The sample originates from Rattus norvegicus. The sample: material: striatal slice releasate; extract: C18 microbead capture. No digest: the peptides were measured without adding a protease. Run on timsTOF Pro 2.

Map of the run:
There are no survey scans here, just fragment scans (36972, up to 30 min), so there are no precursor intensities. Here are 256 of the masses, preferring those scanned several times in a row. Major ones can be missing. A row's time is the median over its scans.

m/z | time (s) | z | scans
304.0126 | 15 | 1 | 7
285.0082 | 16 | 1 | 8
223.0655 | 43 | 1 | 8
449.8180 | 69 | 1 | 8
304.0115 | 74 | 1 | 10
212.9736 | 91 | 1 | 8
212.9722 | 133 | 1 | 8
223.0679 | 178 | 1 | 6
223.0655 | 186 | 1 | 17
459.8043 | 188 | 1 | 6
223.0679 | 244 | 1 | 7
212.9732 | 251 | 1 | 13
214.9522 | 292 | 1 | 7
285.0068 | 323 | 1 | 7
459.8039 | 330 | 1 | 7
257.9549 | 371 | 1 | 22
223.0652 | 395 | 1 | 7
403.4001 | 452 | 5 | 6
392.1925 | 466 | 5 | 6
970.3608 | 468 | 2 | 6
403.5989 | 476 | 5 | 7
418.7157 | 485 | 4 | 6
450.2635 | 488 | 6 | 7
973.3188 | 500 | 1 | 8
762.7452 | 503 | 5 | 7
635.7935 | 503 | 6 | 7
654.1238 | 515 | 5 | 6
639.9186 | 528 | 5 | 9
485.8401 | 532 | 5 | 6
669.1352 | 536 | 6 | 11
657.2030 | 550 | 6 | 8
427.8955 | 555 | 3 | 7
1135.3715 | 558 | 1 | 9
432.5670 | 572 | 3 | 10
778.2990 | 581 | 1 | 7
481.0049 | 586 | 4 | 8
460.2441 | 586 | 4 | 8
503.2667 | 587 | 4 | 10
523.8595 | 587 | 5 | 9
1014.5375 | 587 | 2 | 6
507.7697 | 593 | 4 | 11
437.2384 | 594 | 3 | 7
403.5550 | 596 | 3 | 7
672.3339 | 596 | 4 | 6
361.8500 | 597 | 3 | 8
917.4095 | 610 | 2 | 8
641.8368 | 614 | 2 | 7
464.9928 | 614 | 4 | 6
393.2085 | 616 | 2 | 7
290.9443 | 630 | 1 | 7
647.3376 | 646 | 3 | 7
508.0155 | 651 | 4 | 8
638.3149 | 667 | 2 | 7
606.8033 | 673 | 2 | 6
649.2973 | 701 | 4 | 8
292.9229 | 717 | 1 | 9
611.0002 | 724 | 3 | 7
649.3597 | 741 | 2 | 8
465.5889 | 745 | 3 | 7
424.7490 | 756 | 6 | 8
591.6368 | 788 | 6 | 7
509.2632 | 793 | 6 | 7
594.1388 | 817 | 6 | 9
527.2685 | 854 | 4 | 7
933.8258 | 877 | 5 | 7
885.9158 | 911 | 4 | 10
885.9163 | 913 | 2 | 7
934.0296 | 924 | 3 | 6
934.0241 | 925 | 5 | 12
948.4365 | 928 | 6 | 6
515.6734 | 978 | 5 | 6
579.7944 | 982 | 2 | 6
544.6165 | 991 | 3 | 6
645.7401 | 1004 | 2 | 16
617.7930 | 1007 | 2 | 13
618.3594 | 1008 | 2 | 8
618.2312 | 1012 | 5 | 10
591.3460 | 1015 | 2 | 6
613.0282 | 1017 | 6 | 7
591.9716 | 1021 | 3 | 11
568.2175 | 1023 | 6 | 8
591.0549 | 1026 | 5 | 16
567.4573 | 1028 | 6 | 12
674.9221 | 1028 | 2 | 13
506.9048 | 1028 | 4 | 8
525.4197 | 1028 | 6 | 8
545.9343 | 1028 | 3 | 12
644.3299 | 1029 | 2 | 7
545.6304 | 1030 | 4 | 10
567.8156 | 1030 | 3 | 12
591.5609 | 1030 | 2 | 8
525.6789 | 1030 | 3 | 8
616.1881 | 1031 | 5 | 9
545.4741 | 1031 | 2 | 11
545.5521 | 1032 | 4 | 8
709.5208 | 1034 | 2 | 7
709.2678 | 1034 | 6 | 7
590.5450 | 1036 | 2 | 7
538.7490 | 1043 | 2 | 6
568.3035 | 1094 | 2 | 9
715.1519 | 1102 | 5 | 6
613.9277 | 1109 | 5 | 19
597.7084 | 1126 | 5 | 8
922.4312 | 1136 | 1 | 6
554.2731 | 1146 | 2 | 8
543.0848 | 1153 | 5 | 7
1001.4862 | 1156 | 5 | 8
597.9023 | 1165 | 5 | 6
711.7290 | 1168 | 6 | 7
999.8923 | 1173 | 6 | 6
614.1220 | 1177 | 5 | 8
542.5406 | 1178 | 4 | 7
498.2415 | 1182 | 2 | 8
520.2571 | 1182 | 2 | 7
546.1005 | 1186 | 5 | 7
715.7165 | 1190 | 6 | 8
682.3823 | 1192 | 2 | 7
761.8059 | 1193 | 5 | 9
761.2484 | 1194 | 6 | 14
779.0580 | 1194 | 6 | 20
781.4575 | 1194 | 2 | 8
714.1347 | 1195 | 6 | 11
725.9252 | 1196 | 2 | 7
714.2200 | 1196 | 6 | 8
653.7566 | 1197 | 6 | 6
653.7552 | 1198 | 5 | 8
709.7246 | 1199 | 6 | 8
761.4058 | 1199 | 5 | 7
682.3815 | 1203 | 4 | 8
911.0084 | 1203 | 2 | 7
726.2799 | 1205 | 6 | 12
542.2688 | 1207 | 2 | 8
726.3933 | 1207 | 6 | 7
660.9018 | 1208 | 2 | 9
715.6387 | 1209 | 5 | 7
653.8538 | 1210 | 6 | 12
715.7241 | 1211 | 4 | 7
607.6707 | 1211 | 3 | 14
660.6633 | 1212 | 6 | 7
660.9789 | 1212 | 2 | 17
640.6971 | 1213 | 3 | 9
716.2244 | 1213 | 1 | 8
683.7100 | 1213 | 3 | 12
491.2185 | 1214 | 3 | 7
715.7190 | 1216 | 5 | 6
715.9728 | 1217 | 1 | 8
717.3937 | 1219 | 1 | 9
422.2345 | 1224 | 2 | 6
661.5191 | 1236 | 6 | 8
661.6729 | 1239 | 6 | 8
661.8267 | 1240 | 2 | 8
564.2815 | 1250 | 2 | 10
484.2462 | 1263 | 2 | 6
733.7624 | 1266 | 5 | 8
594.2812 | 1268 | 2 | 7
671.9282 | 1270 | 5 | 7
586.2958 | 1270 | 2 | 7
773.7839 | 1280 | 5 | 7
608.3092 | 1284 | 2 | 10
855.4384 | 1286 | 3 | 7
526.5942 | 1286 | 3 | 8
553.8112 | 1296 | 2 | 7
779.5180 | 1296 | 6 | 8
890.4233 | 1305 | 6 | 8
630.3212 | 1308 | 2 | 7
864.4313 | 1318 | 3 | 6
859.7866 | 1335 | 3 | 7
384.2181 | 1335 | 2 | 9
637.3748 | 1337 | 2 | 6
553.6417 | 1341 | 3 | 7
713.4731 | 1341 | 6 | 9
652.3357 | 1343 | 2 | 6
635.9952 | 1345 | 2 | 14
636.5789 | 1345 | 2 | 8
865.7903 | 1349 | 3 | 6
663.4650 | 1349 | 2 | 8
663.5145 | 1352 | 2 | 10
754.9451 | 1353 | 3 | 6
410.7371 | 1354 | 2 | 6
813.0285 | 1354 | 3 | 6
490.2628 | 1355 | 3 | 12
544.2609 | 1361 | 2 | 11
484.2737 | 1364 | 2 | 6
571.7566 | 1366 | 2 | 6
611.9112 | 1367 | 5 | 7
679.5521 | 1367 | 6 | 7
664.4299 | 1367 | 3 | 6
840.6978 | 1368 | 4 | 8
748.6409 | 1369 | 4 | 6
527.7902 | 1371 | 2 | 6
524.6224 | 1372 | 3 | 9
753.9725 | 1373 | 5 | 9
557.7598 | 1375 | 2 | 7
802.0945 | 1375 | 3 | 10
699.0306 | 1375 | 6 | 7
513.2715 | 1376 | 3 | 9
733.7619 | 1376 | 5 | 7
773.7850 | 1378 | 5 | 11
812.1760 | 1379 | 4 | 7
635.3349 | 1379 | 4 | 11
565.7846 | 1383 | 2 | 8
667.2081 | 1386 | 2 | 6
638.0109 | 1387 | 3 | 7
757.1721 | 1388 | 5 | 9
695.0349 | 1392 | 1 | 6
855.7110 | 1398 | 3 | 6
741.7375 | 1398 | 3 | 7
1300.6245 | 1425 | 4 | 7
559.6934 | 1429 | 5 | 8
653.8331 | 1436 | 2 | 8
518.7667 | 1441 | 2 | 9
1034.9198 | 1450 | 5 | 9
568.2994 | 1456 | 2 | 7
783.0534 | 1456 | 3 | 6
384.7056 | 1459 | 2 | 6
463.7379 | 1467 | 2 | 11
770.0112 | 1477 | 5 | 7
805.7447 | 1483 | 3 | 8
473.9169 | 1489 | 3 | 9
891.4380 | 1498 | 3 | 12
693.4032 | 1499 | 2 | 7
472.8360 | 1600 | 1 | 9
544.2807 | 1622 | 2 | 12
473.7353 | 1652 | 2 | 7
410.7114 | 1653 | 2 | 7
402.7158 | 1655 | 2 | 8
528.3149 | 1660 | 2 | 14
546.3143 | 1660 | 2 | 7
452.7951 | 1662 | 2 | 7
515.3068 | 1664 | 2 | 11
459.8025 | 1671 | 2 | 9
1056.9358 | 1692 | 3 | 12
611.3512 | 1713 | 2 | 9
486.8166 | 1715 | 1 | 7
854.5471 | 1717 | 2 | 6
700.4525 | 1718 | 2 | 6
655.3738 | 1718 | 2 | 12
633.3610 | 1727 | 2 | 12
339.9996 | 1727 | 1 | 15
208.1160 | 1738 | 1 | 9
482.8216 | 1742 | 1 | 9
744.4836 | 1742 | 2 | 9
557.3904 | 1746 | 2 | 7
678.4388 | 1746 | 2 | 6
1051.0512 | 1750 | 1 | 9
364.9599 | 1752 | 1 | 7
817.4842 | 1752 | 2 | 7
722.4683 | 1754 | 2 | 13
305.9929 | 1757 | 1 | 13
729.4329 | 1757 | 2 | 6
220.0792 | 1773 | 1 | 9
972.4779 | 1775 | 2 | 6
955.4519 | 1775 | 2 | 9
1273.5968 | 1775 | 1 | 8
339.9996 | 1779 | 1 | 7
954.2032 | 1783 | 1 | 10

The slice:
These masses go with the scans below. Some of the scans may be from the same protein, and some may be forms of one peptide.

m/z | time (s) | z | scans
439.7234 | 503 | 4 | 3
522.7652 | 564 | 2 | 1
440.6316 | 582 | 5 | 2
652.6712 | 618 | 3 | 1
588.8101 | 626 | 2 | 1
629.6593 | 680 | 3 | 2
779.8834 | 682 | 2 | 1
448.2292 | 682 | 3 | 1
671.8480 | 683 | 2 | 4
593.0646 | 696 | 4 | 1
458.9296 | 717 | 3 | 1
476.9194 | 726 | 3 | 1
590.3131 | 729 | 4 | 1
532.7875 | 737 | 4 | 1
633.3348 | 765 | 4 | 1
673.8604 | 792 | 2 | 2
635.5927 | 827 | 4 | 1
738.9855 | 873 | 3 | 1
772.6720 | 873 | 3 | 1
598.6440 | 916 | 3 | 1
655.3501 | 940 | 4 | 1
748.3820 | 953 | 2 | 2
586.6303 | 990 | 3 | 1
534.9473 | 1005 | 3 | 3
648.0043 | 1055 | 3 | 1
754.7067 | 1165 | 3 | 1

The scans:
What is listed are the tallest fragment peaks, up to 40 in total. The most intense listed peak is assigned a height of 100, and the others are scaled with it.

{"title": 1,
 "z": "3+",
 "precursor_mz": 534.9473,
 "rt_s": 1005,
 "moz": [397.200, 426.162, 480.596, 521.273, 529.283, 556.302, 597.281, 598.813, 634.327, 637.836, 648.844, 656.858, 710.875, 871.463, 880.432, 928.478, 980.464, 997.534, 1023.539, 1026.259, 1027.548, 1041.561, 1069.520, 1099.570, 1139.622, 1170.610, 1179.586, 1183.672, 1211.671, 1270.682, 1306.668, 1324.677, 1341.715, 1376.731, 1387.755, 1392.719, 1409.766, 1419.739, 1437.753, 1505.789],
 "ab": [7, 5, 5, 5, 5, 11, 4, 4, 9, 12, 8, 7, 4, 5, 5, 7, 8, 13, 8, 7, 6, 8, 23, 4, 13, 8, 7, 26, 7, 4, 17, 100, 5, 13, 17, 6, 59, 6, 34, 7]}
Match: PEAVSEKREIQGLF (confidence 0.95)
Fragment ions: 397.200 -> b4, 529.283 -> precursor-NH3^3, 634.327 -> b11^2, 710.875 -> b13-NH3^2, 880.432 -> b8-NH3, 1139.622 -> b10, 1306.668 -> b12-H2O, 1324.677 -> b12, 1376.731 -> y12, 1409.766 -> a13, 1419.739 -> b13-H2O, 1437.753 -> b13, 1505.789 -> y13

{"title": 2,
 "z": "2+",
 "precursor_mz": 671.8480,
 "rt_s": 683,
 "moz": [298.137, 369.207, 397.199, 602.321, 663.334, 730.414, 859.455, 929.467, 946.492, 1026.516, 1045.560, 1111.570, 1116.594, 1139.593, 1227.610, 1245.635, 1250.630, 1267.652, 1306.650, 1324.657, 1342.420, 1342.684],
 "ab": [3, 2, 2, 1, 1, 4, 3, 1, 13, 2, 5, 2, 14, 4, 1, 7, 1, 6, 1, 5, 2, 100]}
Against scan 1, this peptide measures about 260.14 Da lighter. Recurring here: that scan's b4. Moved by the same mass: that scan's y12 to 1116.594 (y10 here), y13 to 1245.635 (y11 here).
Match: PEAVSEKREIQG (confidence 0.99)
Fragment ions: 298.137 -> b3, 369.207 -> a4, 397.199 -> b4, 602.321 -> y5, 663.334 -> precursor-NH3^2, 730.414 -> y6, 859.455 -> y7, 929.467 -> y8-NH3, 946.492 -> y8, 1026.516 -> b9, 1045.560 -> y9, 1116.594 -> y10, 1139.593 -> b10, 1227.610 -> y11-H2O, 1245.635 -> y11, 1250.630 -> b11-NH3, 1267.652 -> b11, 1342.684 -> precursor

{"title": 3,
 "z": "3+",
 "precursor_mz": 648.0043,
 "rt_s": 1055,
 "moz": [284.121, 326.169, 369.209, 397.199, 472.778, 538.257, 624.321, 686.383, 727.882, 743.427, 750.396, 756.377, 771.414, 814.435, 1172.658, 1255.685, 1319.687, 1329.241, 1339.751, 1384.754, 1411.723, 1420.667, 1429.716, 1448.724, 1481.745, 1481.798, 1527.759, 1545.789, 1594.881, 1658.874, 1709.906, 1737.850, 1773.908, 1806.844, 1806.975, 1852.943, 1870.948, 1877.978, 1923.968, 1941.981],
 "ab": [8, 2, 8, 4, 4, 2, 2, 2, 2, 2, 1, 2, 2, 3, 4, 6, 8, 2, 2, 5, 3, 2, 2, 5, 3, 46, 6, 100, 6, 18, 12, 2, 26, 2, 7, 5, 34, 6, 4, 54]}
Match: APDLPEM[+15.9949]LDLAGTRSRLA (confidence 0.99)
Fragment ions: 284.121 -> b3, 326.169 -> int(PDL), 369.209 -> a4, 397.199 -> b4, 472.778 -> y9^2, 624.321 -> y17^3, 686.383 -> y6-NH3, 814.435 -> y8-NH3, 1172.658 -> y11, 1255.685 -> y12-CH4SO, 1319.687 -> y12, 1384.754 -> y13-CH4SO, 1448.724 -> y13, 1481.798 -> y14-CH4SO, 1527.759 -> y14-H2O, 1545.789 -> y14, 1594.881 -> y15-CH4SO, 1658.874 -> y15, 1709.906 -> y16-CH4SO, 1773.908 -> y16, 1852.943 -> b17, 1870.948 -> y17, 1941.981 -> precursor

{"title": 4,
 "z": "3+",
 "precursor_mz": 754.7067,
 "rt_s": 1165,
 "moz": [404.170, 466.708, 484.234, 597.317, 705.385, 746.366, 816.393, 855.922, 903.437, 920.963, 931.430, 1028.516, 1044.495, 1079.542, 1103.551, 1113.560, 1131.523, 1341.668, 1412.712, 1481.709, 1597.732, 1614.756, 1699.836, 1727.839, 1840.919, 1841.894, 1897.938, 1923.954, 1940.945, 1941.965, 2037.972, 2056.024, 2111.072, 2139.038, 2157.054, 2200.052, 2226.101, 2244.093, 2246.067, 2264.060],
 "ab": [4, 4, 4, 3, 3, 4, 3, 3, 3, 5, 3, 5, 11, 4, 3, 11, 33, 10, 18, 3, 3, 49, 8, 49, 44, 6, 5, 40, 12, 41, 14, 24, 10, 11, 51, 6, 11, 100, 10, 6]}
Match: FNFGRGHDLSPLASDILTNTS (confidence 0.99)
Fragment ions: 404.170 -> y4-H2O, 484.234 -> int(PLASD), 597.317 -> int(PLASDI), 746.366 -> y7-NH3, 816.393 -> b7, 855.922 -> b16-NH3^2, 903.437 -> y9-H2O, 920.963 -> b17^2, 1028.516 -> b19^2, 1044.495 -> b9, 1131.523 -> b10, 1341.668 -> b12, 1412.712 -> b13, 1481.709 -> b14-H2O, 1597.732 -> b15-NH3, 1614.756 -> b15, 1699.836 -> a16, 1727.839 -> b16, 1840.919 -> b17, 1841.894 -> b17 M+1, 1923.954 -> b18-H2O, 1941.965 -> b18, 2037.972 -> b19-H2O, 2056.024 -> b19, 2139.038 -> b20-H2O, 2157.054 -> b20

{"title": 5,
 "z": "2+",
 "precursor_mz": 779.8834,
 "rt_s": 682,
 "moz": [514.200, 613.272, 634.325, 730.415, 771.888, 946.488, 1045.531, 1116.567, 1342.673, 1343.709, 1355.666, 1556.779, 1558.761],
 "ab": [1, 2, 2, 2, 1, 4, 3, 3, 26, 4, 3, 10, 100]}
Against scan 2, this peptide measures about 216.07 Da heavier. Recurring here: scan 2's y6 and y8. Moved by the same mass: scan 2's b3 to 514.200 (b5 here), b4 to 613.272 (b6 here), b10 to 1355.666 (b12 here).
Match: SEPEAVSEKREIQG (confidence 0.90)
Fragment ions: 514.200 -> b5, 613.272 -> b6, 730.415 -> y6, 946.488 -> y8, 1045.531 -> y9, 1116.567 -> y10, 1342.673 -> y12, 1355.666 -> b12, 1558.761 -> precursor

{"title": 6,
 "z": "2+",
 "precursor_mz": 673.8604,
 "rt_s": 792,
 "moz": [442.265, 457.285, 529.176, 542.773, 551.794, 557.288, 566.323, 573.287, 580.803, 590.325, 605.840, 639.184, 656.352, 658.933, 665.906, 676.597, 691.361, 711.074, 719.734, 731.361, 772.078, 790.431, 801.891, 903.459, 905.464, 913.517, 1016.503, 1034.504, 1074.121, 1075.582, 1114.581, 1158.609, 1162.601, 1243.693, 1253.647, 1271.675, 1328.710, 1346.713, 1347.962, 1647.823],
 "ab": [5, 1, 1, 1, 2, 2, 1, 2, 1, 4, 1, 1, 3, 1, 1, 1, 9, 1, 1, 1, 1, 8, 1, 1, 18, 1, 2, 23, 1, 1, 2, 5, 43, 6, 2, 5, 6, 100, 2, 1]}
Match: ALKEDVTRSTGLG (confidence 0.99)
Fragment ions: 442.265 -> b4, 542.773 -> b10-NH3^2, 557.288 -> b5, 573.287 -> y6-NH3, 590.325 -> y6, 656.352 -> b6, 691.361 -> y7, 790.431 -> y8, 905.464 -> y9, 913.517 -> b8, 1016.503 -> y10-H2O, 1034.504 -> y10, 1158.609 -> b11, 1162.601 -> y11, 1243.693 -> a12, 1253.647 -> b12-H2O, 1271.675 -> b12, 1346.713 -> precursor

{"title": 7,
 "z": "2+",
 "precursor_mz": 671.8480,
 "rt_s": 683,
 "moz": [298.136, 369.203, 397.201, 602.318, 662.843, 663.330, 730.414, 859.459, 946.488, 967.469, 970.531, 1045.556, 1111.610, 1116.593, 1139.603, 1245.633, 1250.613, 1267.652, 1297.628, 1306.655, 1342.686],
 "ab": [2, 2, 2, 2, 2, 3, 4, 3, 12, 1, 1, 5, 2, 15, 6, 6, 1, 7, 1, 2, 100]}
Same precursor as scan 2 and at about the same time. The peaks in common include scan 2's b11, y5, y6, y7, y8, y9, y10 and y11.
Match: PEAVSEKREIQG (confidence 0.99)
Fragment ions: 298.136 -> b3, 397.201 -> b4, 602.318 -> y5, 662.843 -> precursor-H2O^2, 663.330 -> precursor-NH3^2, 730.414 -> y6, 859.459 -> y7, 946.488 -> y8, 1045.556 -> y9, 1111.610 -> a10, 1116.593 -> y10, 1139.603 -> b10, 1245.633 -> y11, 1267.652 -> b11, 1342.686 -> precursor

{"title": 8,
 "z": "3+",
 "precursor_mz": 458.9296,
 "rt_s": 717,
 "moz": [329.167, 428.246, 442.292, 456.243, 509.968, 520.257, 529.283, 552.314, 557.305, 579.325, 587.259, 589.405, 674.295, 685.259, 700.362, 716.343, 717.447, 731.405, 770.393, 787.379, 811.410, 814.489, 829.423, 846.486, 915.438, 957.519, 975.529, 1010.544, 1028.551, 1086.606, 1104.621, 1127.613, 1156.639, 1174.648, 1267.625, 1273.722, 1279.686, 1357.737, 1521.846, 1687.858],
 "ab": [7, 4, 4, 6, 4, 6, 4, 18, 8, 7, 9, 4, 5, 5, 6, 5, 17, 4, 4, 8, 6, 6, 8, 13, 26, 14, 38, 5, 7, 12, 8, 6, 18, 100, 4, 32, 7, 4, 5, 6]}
Match: TVAKEEESLKLK (confidence 0.99)
Fragment ions: 428.246 -> int(VAKE), 442.292 -> int(SLKL), 529.283 -> b5, 552.314 -> y9^2, 579.325 -> y10-NH3^2, 717.447 -> y6, 787.379 -> b7, 846.486 -> y7, 957.519 -> y8-H2O, 975.529 -> y8, 1086.606 -> y9-NH3, 1156.639 -> y10-H2O, 1174.648 -> y10, 1273.722 -> y11

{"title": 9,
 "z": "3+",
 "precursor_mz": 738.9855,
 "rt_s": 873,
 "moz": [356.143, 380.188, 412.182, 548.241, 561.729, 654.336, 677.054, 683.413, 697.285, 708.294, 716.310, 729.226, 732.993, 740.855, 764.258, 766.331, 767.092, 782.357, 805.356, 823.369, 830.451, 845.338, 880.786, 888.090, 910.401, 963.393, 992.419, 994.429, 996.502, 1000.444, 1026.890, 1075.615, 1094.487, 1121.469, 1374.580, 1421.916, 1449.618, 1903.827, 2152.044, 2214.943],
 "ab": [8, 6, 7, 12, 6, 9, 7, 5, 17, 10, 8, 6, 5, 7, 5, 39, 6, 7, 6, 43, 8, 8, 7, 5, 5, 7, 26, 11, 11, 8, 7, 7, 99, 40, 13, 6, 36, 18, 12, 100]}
Match: SDHPSELPEEPSSPQERM[+15.9949]F (confidence 0.90)
Fragment ions: 356.143 -> int(PEE), 380.188 -> y6-CH4SO^2, 412.182 -> y6^2, 716.310 -> y12-H2O^2, 732.993 -> precursor-H2O^3, 766.331 -> b7, 805.356 -> y6-H2O, 823.369 -> y6, 910.401 -> y7, 992.419 -> b9, 1094.487 -> y9, 1121.469 -> b10, 1374.580 -> b13-H2O, 1449.618 -> y12, 2214.943 -> precursor

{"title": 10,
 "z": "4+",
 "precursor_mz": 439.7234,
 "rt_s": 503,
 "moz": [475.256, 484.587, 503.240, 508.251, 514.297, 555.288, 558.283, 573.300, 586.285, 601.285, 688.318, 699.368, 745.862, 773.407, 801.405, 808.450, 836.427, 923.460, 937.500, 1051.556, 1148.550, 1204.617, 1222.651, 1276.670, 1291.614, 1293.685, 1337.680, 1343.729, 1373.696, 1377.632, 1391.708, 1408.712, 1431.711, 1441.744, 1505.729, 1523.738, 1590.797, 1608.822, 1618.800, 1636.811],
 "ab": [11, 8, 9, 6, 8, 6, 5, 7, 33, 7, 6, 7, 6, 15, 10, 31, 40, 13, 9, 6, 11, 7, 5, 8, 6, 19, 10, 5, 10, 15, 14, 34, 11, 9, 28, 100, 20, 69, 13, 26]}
Match: GEKRDLHSKNKDDLT (confidence 0.99)
Fragment ions: 586.285 -> b5, 699.368 -> b6, 836.427 -> b7, 923.460 -> b8, 1051.556 -> b9, 1148.550 -> b10-NH3, 1276.670 -> b11-NH3, 1293.685 -> b11, 1408.712 -> b12, 1441.744 -> y12, 1505.729 -> b13-H2O, 1523.738 -> b13, 1608.822 -> a14, 1618.800 -> b14-H2O, 1636.811 -> b14

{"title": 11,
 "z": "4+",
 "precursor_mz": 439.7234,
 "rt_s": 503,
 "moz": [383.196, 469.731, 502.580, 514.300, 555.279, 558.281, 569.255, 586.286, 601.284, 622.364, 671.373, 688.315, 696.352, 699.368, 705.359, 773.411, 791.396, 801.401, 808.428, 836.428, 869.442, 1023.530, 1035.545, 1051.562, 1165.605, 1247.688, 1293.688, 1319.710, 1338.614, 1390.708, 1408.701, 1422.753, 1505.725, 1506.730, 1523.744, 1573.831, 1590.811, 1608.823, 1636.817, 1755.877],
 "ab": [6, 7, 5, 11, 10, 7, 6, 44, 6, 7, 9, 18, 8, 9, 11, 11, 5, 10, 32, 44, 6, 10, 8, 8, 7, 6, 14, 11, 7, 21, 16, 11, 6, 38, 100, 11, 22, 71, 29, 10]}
The same precursor as scan 10 and at about the same time. Shared peaks include that scan's b5, b6, b7, b9, b11, b12, b13 and b14.
Match: GEKRDLHSKNKDDLT (confidence 0.99)
Fragment ions: 569.255 -> b5-NH3, 586.286 -> b5, 671.373 -> a6, 688.315 -> y6-NH3, 696.352 -> b12-NH3^2, 699.368 -> b6, 808.428 -> a7, 836.428 -> b7, 1051.562 -> b9, 1165.605 -> b10, 1293.688 -> b11, 1390.708 -> b12-H2O, 1408.701 -> b12, 1505.725 -> b13-H2O, 1506.730 -> b13-NH3, 1523.744 -> b13, 1608.823 -> a14, 1636.817 -> b14, 1755.877 -> precursor

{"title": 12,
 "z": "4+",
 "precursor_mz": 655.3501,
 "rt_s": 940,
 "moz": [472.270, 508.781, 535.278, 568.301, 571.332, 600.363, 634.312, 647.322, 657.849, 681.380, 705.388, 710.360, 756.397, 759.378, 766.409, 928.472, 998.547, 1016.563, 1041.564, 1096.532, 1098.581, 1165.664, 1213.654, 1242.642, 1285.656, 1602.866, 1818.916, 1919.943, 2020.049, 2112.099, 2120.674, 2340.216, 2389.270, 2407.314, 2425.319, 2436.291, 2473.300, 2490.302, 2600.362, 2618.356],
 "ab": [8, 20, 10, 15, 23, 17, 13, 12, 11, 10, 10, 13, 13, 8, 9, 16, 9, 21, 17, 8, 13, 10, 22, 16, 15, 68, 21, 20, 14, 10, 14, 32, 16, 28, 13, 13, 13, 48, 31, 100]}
Match: KTLEKVTSEPEAVSEKREIQGLF (confidence 0.99)
Fragment ions: 472.270 -> b4, 508.781 -> b9^2, 600.363 -> b5, 681.380 -> b18^3, 759.378 -> y20^3, 998.547 -> b9-H2O, 1016.563 -> b9, 1242.642 -> b11, 1602.866 -> y14, 1818.916 -> y16, 1919.943 -> y17, 2340.216 -> b21, 2389.270 -> y21, 2436.291 -> b22-NH3, 2473.300 -> y22-NH3, 2490.302 -> y22, 2618.356 -> precursor

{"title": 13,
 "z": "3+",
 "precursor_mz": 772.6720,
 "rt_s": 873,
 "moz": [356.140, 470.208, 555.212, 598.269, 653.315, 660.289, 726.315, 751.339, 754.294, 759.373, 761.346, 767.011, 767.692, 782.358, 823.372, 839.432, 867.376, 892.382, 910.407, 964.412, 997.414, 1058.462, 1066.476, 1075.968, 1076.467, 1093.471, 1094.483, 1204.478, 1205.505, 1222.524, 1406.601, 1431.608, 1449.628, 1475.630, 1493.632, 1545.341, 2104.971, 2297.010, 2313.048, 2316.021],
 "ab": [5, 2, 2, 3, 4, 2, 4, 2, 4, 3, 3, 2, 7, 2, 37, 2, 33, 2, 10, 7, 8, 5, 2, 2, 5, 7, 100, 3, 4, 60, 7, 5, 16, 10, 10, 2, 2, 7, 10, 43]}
Against scan 9, the neutral mass is about 101.06 Da heavier. Shared peaks include that scan's y6, y7, y9 and y12. Moved by the same mass: scan 9's b7 to 867.376 (b8 here), b9 to 1093.471 (b10 here), b10 to 1222.524 (b11 here).
Match: TSDHPSELPEEPSSPQERM[+15.9949]F (confidence 0.99)
Fragment ions: 356.140 -> int(PEE), 598.269 -> y4, 653.315 -> int(PSELPE), 660.289 -> b12^2, 726.315 -> y5, 751.339 -> precursor-CH4SO^3, 754.294 -> b7, 759.373 -> y6-CH4SO, 767.011 -> precursor-NH3^3, 823.372 -> y6, 867.376 -> b8, 892.382 -> y7-H2O, 910.407 -> y7, 964.412 -> b9, 997.414 -> y8, 1075.968 -> b19^2, 1076.467 -> y9-H2O, 1093.471 -> b10, 1094.483 -> y9, 1204.478 -> b11-H2O, 1205.505 -> y10-H2O, 1222.524 -> b11, 1406.601 -> b13, 1431.608 -> y12-H2O, 1449.628 -> y12, 1475.630 -> b14-H2O, 1493.632 -> b14, 2316.021 -> precursor

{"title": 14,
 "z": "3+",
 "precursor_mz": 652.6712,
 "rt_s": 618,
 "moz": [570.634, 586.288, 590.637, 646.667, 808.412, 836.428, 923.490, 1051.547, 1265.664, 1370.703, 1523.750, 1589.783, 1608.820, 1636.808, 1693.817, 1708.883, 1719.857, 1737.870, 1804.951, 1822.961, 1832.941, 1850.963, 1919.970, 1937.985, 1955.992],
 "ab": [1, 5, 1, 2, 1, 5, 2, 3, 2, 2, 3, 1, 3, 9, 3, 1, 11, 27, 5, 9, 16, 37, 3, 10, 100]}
Relative to scan 10, the neutral mass is about 200.13 Da heavier. Recurring here: scan 10's b5, b7, b9, b13 and b14.
Match: GEKRDLHSKNKDDLTLS (confidence 0.99)
Fragment ions: 586.288 -> b5, 646.667 -> precursor-H2O^3, 836.428 -> b7, 923.490 -> b8, 1051.547 -> b9, 1370.703 -> y12, 1523.750 -> b13, 1608.820 -> a14, 1636.808 -> b14, 1719.857 -> b15-H2O, 1737.870 -> b15, 1822.961 -> a16, 1832.941 -> b16-H2O, 1850.963 -> b16, 1955.992 -> precursor

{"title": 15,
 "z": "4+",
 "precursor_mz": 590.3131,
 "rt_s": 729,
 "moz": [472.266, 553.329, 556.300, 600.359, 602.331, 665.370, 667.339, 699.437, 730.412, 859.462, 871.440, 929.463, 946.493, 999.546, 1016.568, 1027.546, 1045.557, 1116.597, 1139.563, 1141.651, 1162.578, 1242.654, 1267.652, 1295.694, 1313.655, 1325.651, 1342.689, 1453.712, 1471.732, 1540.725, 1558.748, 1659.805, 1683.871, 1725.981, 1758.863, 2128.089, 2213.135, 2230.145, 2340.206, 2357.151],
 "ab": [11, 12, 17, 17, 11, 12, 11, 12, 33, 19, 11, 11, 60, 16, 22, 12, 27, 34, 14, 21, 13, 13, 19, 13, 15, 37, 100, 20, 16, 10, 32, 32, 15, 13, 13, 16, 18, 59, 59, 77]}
Compared with scan 12, the neutral mass is about 260.15 Da lighter. Shared peaks include scan 12's b4, b5, b9 and b11. Moved by the same mass: that scan's y14 to 1342.689 (y12 here), y16 to 1558.748 (y14 here), y17 to 1659.805 (y15 here), y22 to 2230.145 (y20 here).
Match: KTLEKVTSEPEAVSEKREIQG (confidence 0.99)
Fragment ions: 472.266 -> b4, 600.359 -> b5, 602.331 -> y5, 699.437 -> b6, 730.412 -> y6, 859.462 -> y7, 871.440 -> y16-NH3^2, 929.463 -> y8-NH3, 946.493 -> y8, 999.546 -> b9-NH3, 1016.568 -> b9, 1027.546 -> y9-H2O, 1045.557 -> y9, 1116.597 -> y10, 1242.654 -> b11, 1295.694 -> b12-H2O, 1325.651 -> y12-NH3, 1342.689 -> y12, 1453.712 -> y13-H2O, 1471.732 -> y13, 1540.725 -> y14-H2O, 1558.748 -> y14, 1659.805 -> y15, 1758.863 -> y16, 2213.135 -> y20-NH3, 2230.145 -> y20

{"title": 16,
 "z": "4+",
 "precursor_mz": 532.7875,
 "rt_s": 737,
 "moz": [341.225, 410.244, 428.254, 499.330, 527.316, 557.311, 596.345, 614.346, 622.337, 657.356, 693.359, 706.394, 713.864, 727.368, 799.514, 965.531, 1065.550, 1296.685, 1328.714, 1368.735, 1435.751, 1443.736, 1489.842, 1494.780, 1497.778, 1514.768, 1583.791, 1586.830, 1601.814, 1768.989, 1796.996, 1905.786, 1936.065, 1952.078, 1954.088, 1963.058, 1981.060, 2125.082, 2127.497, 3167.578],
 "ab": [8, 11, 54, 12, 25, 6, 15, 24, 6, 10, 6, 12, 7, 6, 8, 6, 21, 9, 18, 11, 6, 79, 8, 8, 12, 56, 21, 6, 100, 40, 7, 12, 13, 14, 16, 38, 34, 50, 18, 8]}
Match: RLASVSADAEVARRKSVPSE (confidence 0.90)
Fragment ions: 341.225 -> b3, 410.244 -> b4-H2O, 428.254 -> b4, 499.330 -> a5, 527.316 -> b5, 596.345 -> b6-H2O, 614.346 -> b6, 713.864 -> y13-NH3^2, 1328.714 -> y12, 1443.736 -> y13, 1514.768 -> y14, 1583.791 -> y15-H2O, 1601.814 -> y15, 1768.989 -> a17, 1796.996 -> b17, 1963.058 -> b19-H2O, 1981.060 -> b19

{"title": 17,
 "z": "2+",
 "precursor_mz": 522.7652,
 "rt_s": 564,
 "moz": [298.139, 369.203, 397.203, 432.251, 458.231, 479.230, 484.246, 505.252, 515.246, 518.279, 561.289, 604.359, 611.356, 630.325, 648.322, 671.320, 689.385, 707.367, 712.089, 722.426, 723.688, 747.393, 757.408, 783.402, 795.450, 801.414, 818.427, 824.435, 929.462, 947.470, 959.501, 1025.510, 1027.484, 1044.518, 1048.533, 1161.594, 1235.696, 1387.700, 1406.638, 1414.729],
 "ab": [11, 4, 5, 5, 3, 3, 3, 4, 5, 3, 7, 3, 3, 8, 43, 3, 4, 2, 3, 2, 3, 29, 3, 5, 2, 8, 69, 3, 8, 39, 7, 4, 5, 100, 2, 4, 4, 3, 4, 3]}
Compared with scan 2, the neutral mass is about 298.17 Da lighter. The peaks in common include that scan's b3 and b4. Shifted by that mass: scan 2's y6 to 432.251 (y3 here), y7 to 561.289 (y4 here), y8 to 648.322 (y5 here), y9 to 747.393 (y6 here), y10 to 818.427 (y7 here).
Match: PEAVSEKRE (confidence 0.99)
Fragment ions: 298.139 -> b3, 369.203 -> a4, 397.203 -> b4, 432.251 -> y3, 561.289 -> y4, 648.322 -> y5, 747.393 -> y6, 818.427 -> y7, 929.462 -> y8-H2O, 947.470 -> y8, 1044.518 -> precursor

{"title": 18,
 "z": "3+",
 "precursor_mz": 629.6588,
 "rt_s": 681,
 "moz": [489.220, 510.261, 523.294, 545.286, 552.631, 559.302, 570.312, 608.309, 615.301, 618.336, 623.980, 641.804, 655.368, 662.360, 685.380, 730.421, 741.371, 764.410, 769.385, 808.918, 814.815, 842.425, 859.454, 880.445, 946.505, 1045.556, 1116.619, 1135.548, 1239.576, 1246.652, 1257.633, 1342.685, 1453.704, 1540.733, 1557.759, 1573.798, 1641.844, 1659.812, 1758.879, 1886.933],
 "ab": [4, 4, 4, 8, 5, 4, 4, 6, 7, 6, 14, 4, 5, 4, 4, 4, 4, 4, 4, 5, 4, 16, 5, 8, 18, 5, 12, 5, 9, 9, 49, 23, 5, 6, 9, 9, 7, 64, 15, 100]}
Against scan 5, this peptide measures about 328.20 Da heavier. Shared peaks include scan 5's y6, y8 and y12.
Match: KVTSEPEAVSEKREIQG (confidence 0.99)
Fragment ions: 523.294 -> y9^2, 545.286 -> b5, 623.980 -> precursor-NH3^3, 730.421 -> y6, 842.425 -> b8, 859.454 -> y7, 946.505 -> y8, 1045.556 -> y9, 1116.619 -> y10, 1342.685 -> y12, 1453.704 -> y13-H2O, 1540.733 -> y14-H2O, 1641.844 -> y15-H2O, 1659.812 -> y15, 1758.879 -> y16

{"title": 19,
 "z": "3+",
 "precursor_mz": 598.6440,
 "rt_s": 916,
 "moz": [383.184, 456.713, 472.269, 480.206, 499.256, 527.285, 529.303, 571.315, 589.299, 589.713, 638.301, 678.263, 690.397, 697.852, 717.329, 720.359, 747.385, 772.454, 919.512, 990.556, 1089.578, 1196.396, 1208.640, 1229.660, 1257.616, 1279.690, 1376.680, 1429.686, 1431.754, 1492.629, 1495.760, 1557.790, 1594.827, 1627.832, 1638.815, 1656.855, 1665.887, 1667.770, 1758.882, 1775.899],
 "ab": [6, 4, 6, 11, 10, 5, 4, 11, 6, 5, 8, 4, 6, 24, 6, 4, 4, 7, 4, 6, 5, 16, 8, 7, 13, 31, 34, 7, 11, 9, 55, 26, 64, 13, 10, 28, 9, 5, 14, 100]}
Match: QAVTDAAM[+15.9949]ATKTLEKVT (confidence 0.99)
Fragment ions: 383.184 -> b4-NH3, 472.269 -> int(KTLE), 499.256 -> y14^3, 690.397 -> y6, 697.852 -> y13^2, 919.512 -> y8, 990.556 -> y9, 1208.640 -> y11, 1279.690 -> y12, 1376.680 -> y13-H2O, 1429.686 -> b14-H2O, 1431.754 -> y14-CH4SO, 1495.760 -> y14, 1557.790 -> b15-H2O, 1594.827 -> y15, 1656.855 -> b16-H2O, 1665.887 -> y16

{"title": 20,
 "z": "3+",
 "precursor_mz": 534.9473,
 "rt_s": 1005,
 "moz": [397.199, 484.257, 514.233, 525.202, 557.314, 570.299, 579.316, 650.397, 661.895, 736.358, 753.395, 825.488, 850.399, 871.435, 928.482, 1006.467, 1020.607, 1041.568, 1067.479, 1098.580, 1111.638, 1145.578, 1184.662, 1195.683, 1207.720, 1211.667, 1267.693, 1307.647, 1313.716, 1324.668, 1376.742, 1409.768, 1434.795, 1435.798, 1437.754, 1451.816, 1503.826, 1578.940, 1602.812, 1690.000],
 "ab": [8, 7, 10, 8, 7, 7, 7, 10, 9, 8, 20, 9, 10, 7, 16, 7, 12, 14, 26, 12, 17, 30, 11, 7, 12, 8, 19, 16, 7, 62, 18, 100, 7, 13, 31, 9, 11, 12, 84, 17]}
The same precursor as scan 1 and at about the same time. The peaks in common include scan 1's b4, b12, b13 and y12.
Match: PEAVSEKREIQGLF (confidence 0.99)
Fragment ions: 397.199 -> b4, 570.299 -> b10^2, 753.395 -> y13^2, 1307.647 -> b12-NH3, 1324.668 -> b12, 1376.742 -> y12, 1409.768 -> a13, 1437.754 -> b13, 1602.812 -> precursor

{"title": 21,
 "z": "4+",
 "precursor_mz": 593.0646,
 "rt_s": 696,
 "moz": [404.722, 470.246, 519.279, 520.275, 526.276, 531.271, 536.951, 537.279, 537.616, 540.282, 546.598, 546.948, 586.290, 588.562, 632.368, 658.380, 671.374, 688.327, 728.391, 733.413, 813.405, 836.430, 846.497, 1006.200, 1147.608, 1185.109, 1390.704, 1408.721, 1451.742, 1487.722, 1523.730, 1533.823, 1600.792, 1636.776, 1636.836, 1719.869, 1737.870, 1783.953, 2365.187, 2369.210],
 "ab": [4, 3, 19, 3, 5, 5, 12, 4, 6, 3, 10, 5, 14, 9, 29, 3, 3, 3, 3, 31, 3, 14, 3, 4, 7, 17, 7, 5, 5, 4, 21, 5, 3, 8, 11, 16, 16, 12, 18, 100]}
Relative to scan 14, this peptide measures about 413.24 Da heavier. Recurring here: that scan's b5, b7, b13, b14 and b15. Moved by the same mass: scan 14's y12 to 1783.953 (y16 here).
Match: GEKRDLHSKNKDDLTLSRSLG (confidence 0.99)
Fragment ions: 470.246 -> b12^3, 519.279 -> y5, 520.275 -> y5 M+1, 526.276 -> b9^2, 586.290 -> b5, 588.562 -> precursor-H2O^4, 632.368 -> y6, 728.391 -> y19^3, 733.413 -> y7, 836.430 -> b7, 846.497 -> y8, 1147.608 -> b20^2, 1185.109 -> precursor^2, 1390.704 -> b12-H2O, 1408.721 -> b12, 1523.730 -> b13, 1533.823 -> y14, 1636.836 -> b14, 1719.869 -> b15-H2O, 1737.870 -> b15, 1783.953 -> y16, 2369.210 -> precursor

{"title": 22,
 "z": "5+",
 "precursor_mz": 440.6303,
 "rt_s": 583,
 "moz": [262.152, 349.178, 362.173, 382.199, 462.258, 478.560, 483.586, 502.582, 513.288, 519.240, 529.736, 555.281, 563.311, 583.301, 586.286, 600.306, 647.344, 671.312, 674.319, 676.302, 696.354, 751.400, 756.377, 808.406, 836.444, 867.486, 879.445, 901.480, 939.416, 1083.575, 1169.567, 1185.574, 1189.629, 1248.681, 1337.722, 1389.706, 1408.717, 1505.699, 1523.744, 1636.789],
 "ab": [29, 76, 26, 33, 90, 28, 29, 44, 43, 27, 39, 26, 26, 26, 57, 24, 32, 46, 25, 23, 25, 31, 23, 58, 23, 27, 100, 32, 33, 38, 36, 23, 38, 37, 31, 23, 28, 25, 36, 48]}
Against scan 21, this peptide measures about 170.11 Da lighter. Shared peaks include that scan's b5, b7, b12 and b13. Moved by the same mass: scan 21's y6 to 462.258 (y4 here), y7 to 563.311 (y5 here).
Match: GEKRDLHSKNKDDLTLSRS (confidence 0.99)
Fragment ions: 262.152 -> y2, 349.178 -> y3, 462.258 -> y4, 563.311 -> y5, 583.301 -> b10^2, 586.286 -> b5, 647.344 -> b11^2, 696.354 -> b12-NH3^2, 836.444 -> b7, 1408.717 -> b12, 1505.699 -> b13-H2O, 1523.744 -> b13, 1636.789 -> b14

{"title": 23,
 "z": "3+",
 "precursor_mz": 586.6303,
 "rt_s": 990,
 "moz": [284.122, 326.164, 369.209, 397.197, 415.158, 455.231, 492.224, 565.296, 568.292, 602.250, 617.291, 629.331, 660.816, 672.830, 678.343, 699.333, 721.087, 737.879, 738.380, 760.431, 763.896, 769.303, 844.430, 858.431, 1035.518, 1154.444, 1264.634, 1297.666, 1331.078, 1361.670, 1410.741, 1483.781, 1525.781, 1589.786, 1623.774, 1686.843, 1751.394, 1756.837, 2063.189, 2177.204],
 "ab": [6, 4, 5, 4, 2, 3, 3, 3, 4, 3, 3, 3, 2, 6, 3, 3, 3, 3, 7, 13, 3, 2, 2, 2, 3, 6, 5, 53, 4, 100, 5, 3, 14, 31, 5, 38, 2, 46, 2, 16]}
Compared with scan 3, the neutral mass is about 184.12 Da lighter. Recurring here: scan 3's b3 and b4. Shifted by that mass: that scan's y14 to 1361.670 (y12 here), y16 to 1589.786 (y14 here), y17 to 1686.843 (y15 here).
Match: APDLPEM[+15.9949]LDLAGTRSR (confidence 0.90)
Fragment ions: 284.122 -> b3, 326.164 -> int(PDL), 369.209 -> a4, 397.197 -> b4, 565.296 -> precursor-CH4SO^3, 568.292 -> y10^2, 602.250 -> int(PEM[+15.9949]LD), 629.331 -> y6-H2O, 672.830 -> y12-NH3^2, 737.879 -> y13^2, 760.431 -> y7, 858.431 -> y8-NH3, 1264.634 -> y11, 1297.666 -> y12-CH4SO, 1361.670 -> y12, 1410.741 -> y13-CH4SO, 1525.781 -> y14-CH4SO, 1589.786 -> y14, 1686.843 -> y15

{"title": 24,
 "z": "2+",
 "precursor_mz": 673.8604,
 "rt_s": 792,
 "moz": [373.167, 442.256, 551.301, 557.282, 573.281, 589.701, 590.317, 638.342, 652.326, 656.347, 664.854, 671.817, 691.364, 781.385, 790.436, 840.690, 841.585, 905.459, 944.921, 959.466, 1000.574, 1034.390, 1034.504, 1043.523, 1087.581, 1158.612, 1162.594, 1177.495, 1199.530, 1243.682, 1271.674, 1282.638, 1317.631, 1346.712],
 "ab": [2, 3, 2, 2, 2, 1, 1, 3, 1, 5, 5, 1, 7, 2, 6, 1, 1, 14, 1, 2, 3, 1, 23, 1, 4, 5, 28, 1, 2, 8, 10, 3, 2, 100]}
Same precursor as scan 6 and at about the same time. The peaks in common include scan 6's b11, b12, y6, y7, y8, y9, y10 and y11.
Match: ALKEDVTRSTGLG (confidence 0.99)
Fragment ions: 373.167 -> int(KED), 442.256 -> b4, 551.301 -> b10^2, 557.282 -> b5, 573.281 -> y6-NH3, 590.317 -> y6, 638.342 -> y12^2, 656.347 -> b6, 664.854 -> precursor-H2O^2, 691.364 -> y7, 790.436 -> y8, 905.459 -> y9, 1034.504 -> y10, 1158.612 -> b11, 1162.594 -> y11, 1243.682 -> a12, 1271.674 -> b12, 1346.712 -> precursor

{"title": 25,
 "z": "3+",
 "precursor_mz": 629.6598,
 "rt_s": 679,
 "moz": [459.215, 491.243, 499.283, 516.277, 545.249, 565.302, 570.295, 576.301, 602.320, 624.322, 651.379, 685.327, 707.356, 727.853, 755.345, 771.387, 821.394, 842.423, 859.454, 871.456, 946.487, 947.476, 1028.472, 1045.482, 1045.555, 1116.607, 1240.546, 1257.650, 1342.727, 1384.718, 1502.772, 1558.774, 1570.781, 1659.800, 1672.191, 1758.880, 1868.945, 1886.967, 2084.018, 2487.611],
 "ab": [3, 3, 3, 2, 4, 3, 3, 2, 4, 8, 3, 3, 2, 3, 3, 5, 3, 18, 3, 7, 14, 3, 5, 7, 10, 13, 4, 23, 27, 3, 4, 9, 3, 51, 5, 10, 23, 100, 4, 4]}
Same precursor as scan 18 and at about the same time. The peaks in common include that scan's b8, y7, y8, y9, y10, y15 and y16.
Match: KVTSEPEAVSEKREIQG (confidence 0.99)
Fragment ions: 570.295 -> b11-H2O^2, 602.320 -> y5, 624.322 -> b6-H2O, 727.853 -> y13-NH3^2, 771.387 -> b7, 821.394 -> y15-H2O^2, 842.423 -> b8, 859.454 -> y7, 946.487 -> y8, 947.476 -> y8 M+1, 1045.555 -> y9, 1116.607 -> y10, 1558.774 -> y14, 1570.781 -> b14, 1659.800 -> y15, 1758.880 -> y16, 1886.967 -> precursor

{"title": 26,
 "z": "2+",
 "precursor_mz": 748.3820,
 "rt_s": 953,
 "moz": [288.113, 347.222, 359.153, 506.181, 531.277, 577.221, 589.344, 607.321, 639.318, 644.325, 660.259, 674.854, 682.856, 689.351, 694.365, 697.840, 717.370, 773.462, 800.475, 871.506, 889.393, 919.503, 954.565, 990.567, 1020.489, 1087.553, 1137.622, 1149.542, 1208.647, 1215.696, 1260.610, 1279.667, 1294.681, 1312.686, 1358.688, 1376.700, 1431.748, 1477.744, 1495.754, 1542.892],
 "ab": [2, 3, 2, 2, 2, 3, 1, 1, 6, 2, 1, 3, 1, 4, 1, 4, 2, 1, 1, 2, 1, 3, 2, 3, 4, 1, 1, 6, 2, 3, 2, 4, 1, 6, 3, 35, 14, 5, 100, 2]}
Compared with scan 19, the neutral mass is about 298.16 Da lighter. The peaks in common include scan 19's y8, y9, y11, y12 and y13^2.
Match: TDAAM[+15.9949]ATKTLEKVT (confidence 0.99)
Fragment ions: 288.113 -> b3, 347.222 -> y3, 359.153 -> b4, 506.181 -> b5, 577.221 -> b6, 589.344 -> y5, 639.318 -> b12^2, 660.259 -> b7-H2O, 689.351 -> y13-NH3^2, 697.840 -> y13^2, 800.475 -> y7-H2O, 889.393 -> b9-H2O, 919.503 -> y8, 990.567 -> y9, 1020.489 -> b10, 1137.622 -> y10, 1149.542 -> b11, 1208.647 -> y11, 1260.610 -> b12-NH3, 1279.667 -> y12, 1312.686 -> b13-CH4SO, 1358.688 -> b13-H2O, 1376.700 -> b13, 1495.754 -> precursor

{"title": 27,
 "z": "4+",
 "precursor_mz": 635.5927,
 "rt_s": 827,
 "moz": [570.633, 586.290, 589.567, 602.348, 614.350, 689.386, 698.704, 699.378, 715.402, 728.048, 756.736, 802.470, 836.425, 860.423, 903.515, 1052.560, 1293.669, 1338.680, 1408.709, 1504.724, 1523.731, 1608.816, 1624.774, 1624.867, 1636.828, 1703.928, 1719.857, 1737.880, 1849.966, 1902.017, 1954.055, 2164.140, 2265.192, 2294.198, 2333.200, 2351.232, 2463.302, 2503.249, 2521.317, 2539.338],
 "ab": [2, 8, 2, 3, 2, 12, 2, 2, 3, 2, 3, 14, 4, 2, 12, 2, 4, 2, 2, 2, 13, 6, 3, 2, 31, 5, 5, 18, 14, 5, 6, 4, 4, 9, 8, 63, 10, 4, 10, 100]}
Against scan 21, this peptide measures about 170.11 Da heavier. The peaks in common include scan 21's b5, b7, b12, b13, b14 and b15. Shifted by that mass: scan 21's y5 to 689.386 (y7 here), y6 to 802.470 (y8 here), y7 to 903.515 (y9 here), y14 to 1703.928 (y16 here), y16 to 1954.055 (y18 here).
Match: GEKRDLHSKNKDDLTLSRSLGLG (confidence 0.99)
Fragment ions: 586.290 -> b5, 602.348 -> y6, 689.386 -> y7, 698.704 -> b18^3, 699.378 -> b6, 802.470 -> y8, 836.425 -> b7, 860.423 -> b15-H2O^2, 903.515 -> y9, 1293.669 -> b11, 1408.709 -> b12, 1523.731 -> b13, 1608.816 -> a14, 1636.828 -> b14, 1703.928 -> y16, 1719.857 -> b15-H2O, 1737.880 -> b15, 1954.055 -> y18, 2164.140 -> b19-NH3, 2294.198 -> b20, 2333.200 -> b21-H2O, 2351.232 -> b21, 2539.338 -> precursor

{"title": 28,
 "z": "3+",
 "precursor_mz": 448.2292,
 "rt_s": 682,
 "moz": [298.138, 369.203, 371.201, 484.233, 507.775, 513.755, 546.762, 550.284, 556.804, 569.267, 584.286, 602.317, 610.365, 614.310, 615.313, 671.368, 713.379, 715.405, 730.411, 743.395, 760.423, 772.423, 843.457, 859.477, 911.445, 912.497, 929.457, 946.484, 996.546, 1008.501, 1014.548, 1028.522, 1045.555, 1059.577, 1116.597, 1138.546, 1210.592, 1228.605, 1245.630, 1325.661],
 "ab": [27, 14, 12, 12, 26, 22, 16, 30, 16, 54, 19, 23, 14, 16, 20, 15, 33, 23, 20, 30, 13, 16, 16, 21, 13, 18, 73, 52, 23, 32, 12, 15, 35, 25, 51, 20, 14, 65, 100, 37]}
The same neutral mass as scan 2, in a different charge state and at about the same time. Recurring here: scan 2's b3, y5, y6, y8, y9, y10 and y11.
Match: PEAVSEKREIQG (confidence 0.99)
Fragment ions: 298.138 -> b3, 484.233 -> b5, 513.755 -> b9^2, 550.284 -> y10-NH3^2, 602.317 -> y5, 614.310 -> y11-H2O^2, 713.379 -> y6-NH3, 730.411 -> y6, 929.457 -> y8-NH3, 946.484 -> y8, 1008.501 -> b9-H2O, 1028.522 -> y9-NH3, 1045.555 -> y9, 1116.597 -> y10, 1228.605 -> y11-NH3, 1245.630 -> y11

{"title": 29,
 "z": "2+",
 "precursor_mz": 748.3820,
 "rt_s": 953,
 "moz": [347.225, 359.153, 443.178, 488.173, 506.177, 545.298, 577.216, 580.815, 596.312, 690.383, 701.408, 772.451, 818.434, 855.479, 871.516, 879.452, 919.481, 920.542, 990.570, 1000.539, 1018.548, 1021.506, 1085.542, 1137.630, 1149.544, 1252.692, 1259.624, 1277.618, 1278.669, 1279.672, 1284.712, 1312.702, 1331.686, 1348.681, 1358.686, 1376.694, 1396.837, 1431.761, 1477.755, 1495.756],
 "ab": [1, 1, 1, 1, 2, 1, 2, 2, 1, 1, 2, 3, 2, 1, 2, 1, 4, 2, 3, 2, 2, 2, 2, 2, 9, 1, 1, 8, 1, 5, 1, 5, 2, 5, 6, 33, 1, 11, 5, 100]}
The same precursor as scan 26 and at about the same time. Shared peaks include that scan's b5, b6, b11, b13, y3, y9, y10 and y12.
Match: TDAAM[+15.9949]ATKTLEKVT (confidence 0.99)
Fragment ions: 347.225 -> y3, 359.153 -> b4, 488.173 -> b5-H2O, 506.177 -> b5, 577.216 -> b6, 596.312 -> y11-NH3^2, 690.383 -> y6, 990.570 -> y9, 1085.542 -> b11-CH4SO, 1137.630 -> y10, 1149.544 -> b11, 1259.624 -> b12-H2O, 1277.618 -> b12, 1279.672 -> y12, 1312.702 -> b13-CH4SO, 1348.681 -> a13, 1358.686 -> b13-H2O, 1376.694 -> b13, 1495.756 -> precursor

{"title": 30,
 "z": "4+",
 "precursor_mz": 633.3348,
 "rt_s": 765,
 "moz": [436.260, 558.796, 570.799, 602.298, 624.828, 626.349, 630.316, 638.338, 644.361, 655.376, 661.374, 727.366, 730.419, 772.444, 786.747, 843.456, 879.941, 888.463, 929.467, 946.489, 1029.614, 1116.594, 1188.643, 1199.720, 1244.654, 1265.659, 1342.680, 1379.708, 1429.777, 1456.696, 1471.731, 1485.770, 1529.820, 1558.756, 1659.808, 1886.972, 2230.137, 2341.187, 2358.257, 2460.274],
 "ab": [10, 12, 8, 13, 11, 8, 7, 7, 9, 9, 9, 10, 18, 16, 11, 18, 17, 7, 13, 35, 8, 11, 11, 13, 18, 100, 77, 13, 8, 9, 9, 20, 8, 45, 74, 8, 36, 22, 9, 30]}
Compared with scan 15, the neutral mass is about 172.09 Da heavier. The peaks in common include that scan's y6, y8, y10, y12, y13, y14, y15 and y20. Moved by the same mass: scan 15's b4 to 644.361 (b6 here), b5 to 772.444 (b7 here), b9 to 1188.643 (b11 here).
Match: ATKTLEKVTSEPEAVSEKREIQG (confidence 0.99)
Fragment ions: 436.260 -> b8^2, 558.796 -> y10^2, 626.349 -> b6-H2O, 644.361 -> b6, 727.366 -> y13-H2O^2, 730.419 -> y6, 772.444 -> b7, 786.747 -> y21^3, 879.941 -> y16^2, 929.467 -> y8-NH3, 946.489 -> y8, 1116.594 -> y10, 1188.643 -> b11, 1265.659 -> precursor^2, 1342.680 -> y12, 1471.731 -> y13, 1485.770 -> b14, 1558.756 -> y14, 1659.808 -> y15, 1886.972 -> y17, 2230.137 -> y20, 2341.187 -> y21-NH3, 2358.257 -> y21

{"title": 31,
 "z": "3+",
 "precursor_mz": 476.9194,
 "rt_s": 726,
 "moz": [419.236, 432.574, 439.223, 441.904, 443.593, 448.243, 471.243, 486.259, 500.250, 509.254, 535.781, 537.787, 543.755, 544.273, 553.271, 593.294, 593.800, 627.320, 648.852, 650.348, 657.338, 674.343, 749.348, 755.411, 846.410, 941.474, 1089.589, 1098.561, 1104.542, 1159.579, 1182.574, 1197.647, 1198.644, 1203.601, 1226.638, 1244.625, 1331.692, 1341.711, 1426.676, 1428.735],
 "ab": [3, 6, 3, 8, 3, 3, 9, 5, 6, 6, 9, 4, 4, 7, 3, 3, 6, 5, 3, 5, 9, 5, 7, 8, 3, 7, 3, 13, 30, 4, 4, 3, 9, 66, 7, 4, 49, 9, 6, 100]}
Match: PKVYGEKRDLHS (confidence 0.95)
Fragment ions: 471.243 -> y8^2, 543.755 -> y9-H2O^2, 544.273 -> y9-NH3^2, 593.294 -> y10-H2O^2, 593.800 -> y10-NH3^2, 627.320 -> y5, 657.338 -> b6-NH3, 674.343 -> b6, 755.411 -> y6, 941.474 -> y8, 1104.542 -> y9, 1203.601 -> y10, 1331.692 -> y11, 1428.735 -> precursor

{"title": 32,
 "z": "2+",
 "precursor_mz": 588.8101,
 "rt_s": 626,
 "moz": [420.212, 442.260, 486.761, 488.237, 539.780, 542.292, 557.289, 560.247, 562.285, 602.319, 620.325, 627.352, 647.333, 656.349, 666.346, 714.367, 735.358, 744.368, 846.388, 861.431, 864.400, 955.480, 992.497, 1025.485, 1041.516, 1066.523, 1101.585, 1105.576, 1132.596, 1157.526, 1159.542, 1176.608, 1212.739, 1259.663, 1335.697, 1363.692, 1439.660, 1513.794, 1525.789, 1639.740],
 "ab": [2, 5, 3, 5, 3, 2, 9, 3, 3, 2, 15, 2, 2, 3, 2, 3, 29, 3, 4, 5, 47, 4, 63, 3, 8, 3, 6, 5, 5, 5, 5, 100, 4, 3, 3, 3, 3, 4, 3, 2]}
Relative to scan 6, the neutral mass is about 170.10 Da lighter. The peaks in common include scan 6's b4, b5 and b6. Shifted by that mass: scan 6's b12 to 1101.585 (b10 here), y8 to 620.325 (y6 here), y9 to 735.358 (y7 here), y10 to 864.400 (y8 here), y11 to 992.497 (y9 here).
Match: ALKEDVTRSTG (confidence 0.99)
Fragment ions: 420.212 -> y4, 442.260 -> b4, 488.237 -> y9-NH3^2, 542.292 -> b10-H2O^2, 557.289 -> b5, 602.319 -> y6-H2O, 620.325 -> y6, 656.349 -> b6, 735.358 -> y7, 846.388 -> y8-H2O, 864.400 -> y8, 992.497 -> y9, 1101.585 -> b10, 1105.576 -> y10, 1176.608 -> precursor

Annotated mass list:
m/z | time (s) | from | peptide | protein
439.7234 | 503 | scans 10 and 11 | GEKRDLHSKNKDDLT | Map2
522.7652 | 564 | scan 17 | PEAVSEKRE | Map2
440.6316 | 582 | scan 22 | GEKRDLHSKNKDDLTLSRS | Map2
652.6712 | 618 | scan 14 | GEKRDLHSKNKDDLTLS | Map2
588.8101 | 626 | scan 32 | ALKEDVTRSTG | Map2
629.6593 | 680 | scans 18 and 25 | KVTSEPEAVSEKREIQG | Map2
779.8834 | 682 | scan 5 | SEPEAVSEKREIQG | Map2
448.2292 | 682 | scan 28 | PEAVSEKREIQG | Map2
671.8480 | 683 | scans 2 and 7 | PEAVSEKREIQG | Map2
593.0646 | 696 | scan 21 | GEKRDLHSKNKDDLTLSRSLG | Map2
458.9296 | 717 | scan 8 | TVAKEEESLKLK | Map2
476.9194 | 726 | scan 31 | PKVYGEKRDLHS | Map2
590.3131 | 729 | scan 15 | KTLEKVTSEPEAVSEKREIQG | Map2
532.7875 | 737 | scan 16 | RLASVSADAEVARRKSVPSE | Map2
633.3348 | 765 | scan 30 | ATKTLEKVTSEPEAVSEKREIQG | Map2
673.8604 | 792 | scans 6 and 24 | ALKEDVTRSTGLG | Map2
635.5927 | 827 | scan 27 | GEKRDLHSKNKDDLTLSRSLGLG | Map2
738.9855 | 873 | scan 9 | SDHPSELPEEPSSPQERM[+15.9949]F | Map2
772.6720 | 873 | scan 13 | TSDHPSELPEEPSSPQERM[+15.9949]F | Map2
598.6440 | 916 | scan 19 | QAVTDAAM[+15.9949]ATKTLEKVT | Map2
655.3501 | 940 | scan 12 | KTLEKVTSEPEAVSEKREIQGLF | Map2
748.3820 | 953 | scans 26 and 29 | TDAAM[+15.9949]ATKTLEKVT | Map2
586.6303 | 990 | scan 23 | APDLPEM[+15.9949]LDLAGTRSR | Map2
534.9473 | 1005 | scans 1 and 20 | PEAVSEKREIQGLF | Map2
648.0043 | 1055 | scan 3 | APDLPEM[+15.9949]LDLAGTRSRLA | Map2
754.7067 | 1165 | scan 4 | FNFGRGHDLSPLASDILTNTS | Map2

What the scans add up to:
- Scans 1, 2, 3, 4, 5, 6, 7, 8, 9, 10, 11, 12, 13, 14, 15, 16, 17, 18, 19, 20, 21, 22, 23, 24, 25, 26, 27, 28, 29, 30, 31 and 32: 25 peptides of Microtubule-associated protein 2 (Map2, P15146). These scans cover residues 453-464, 505-537, 577-589, 644-663, 667-693, 719-739 and 807-841 of its 1861 residues.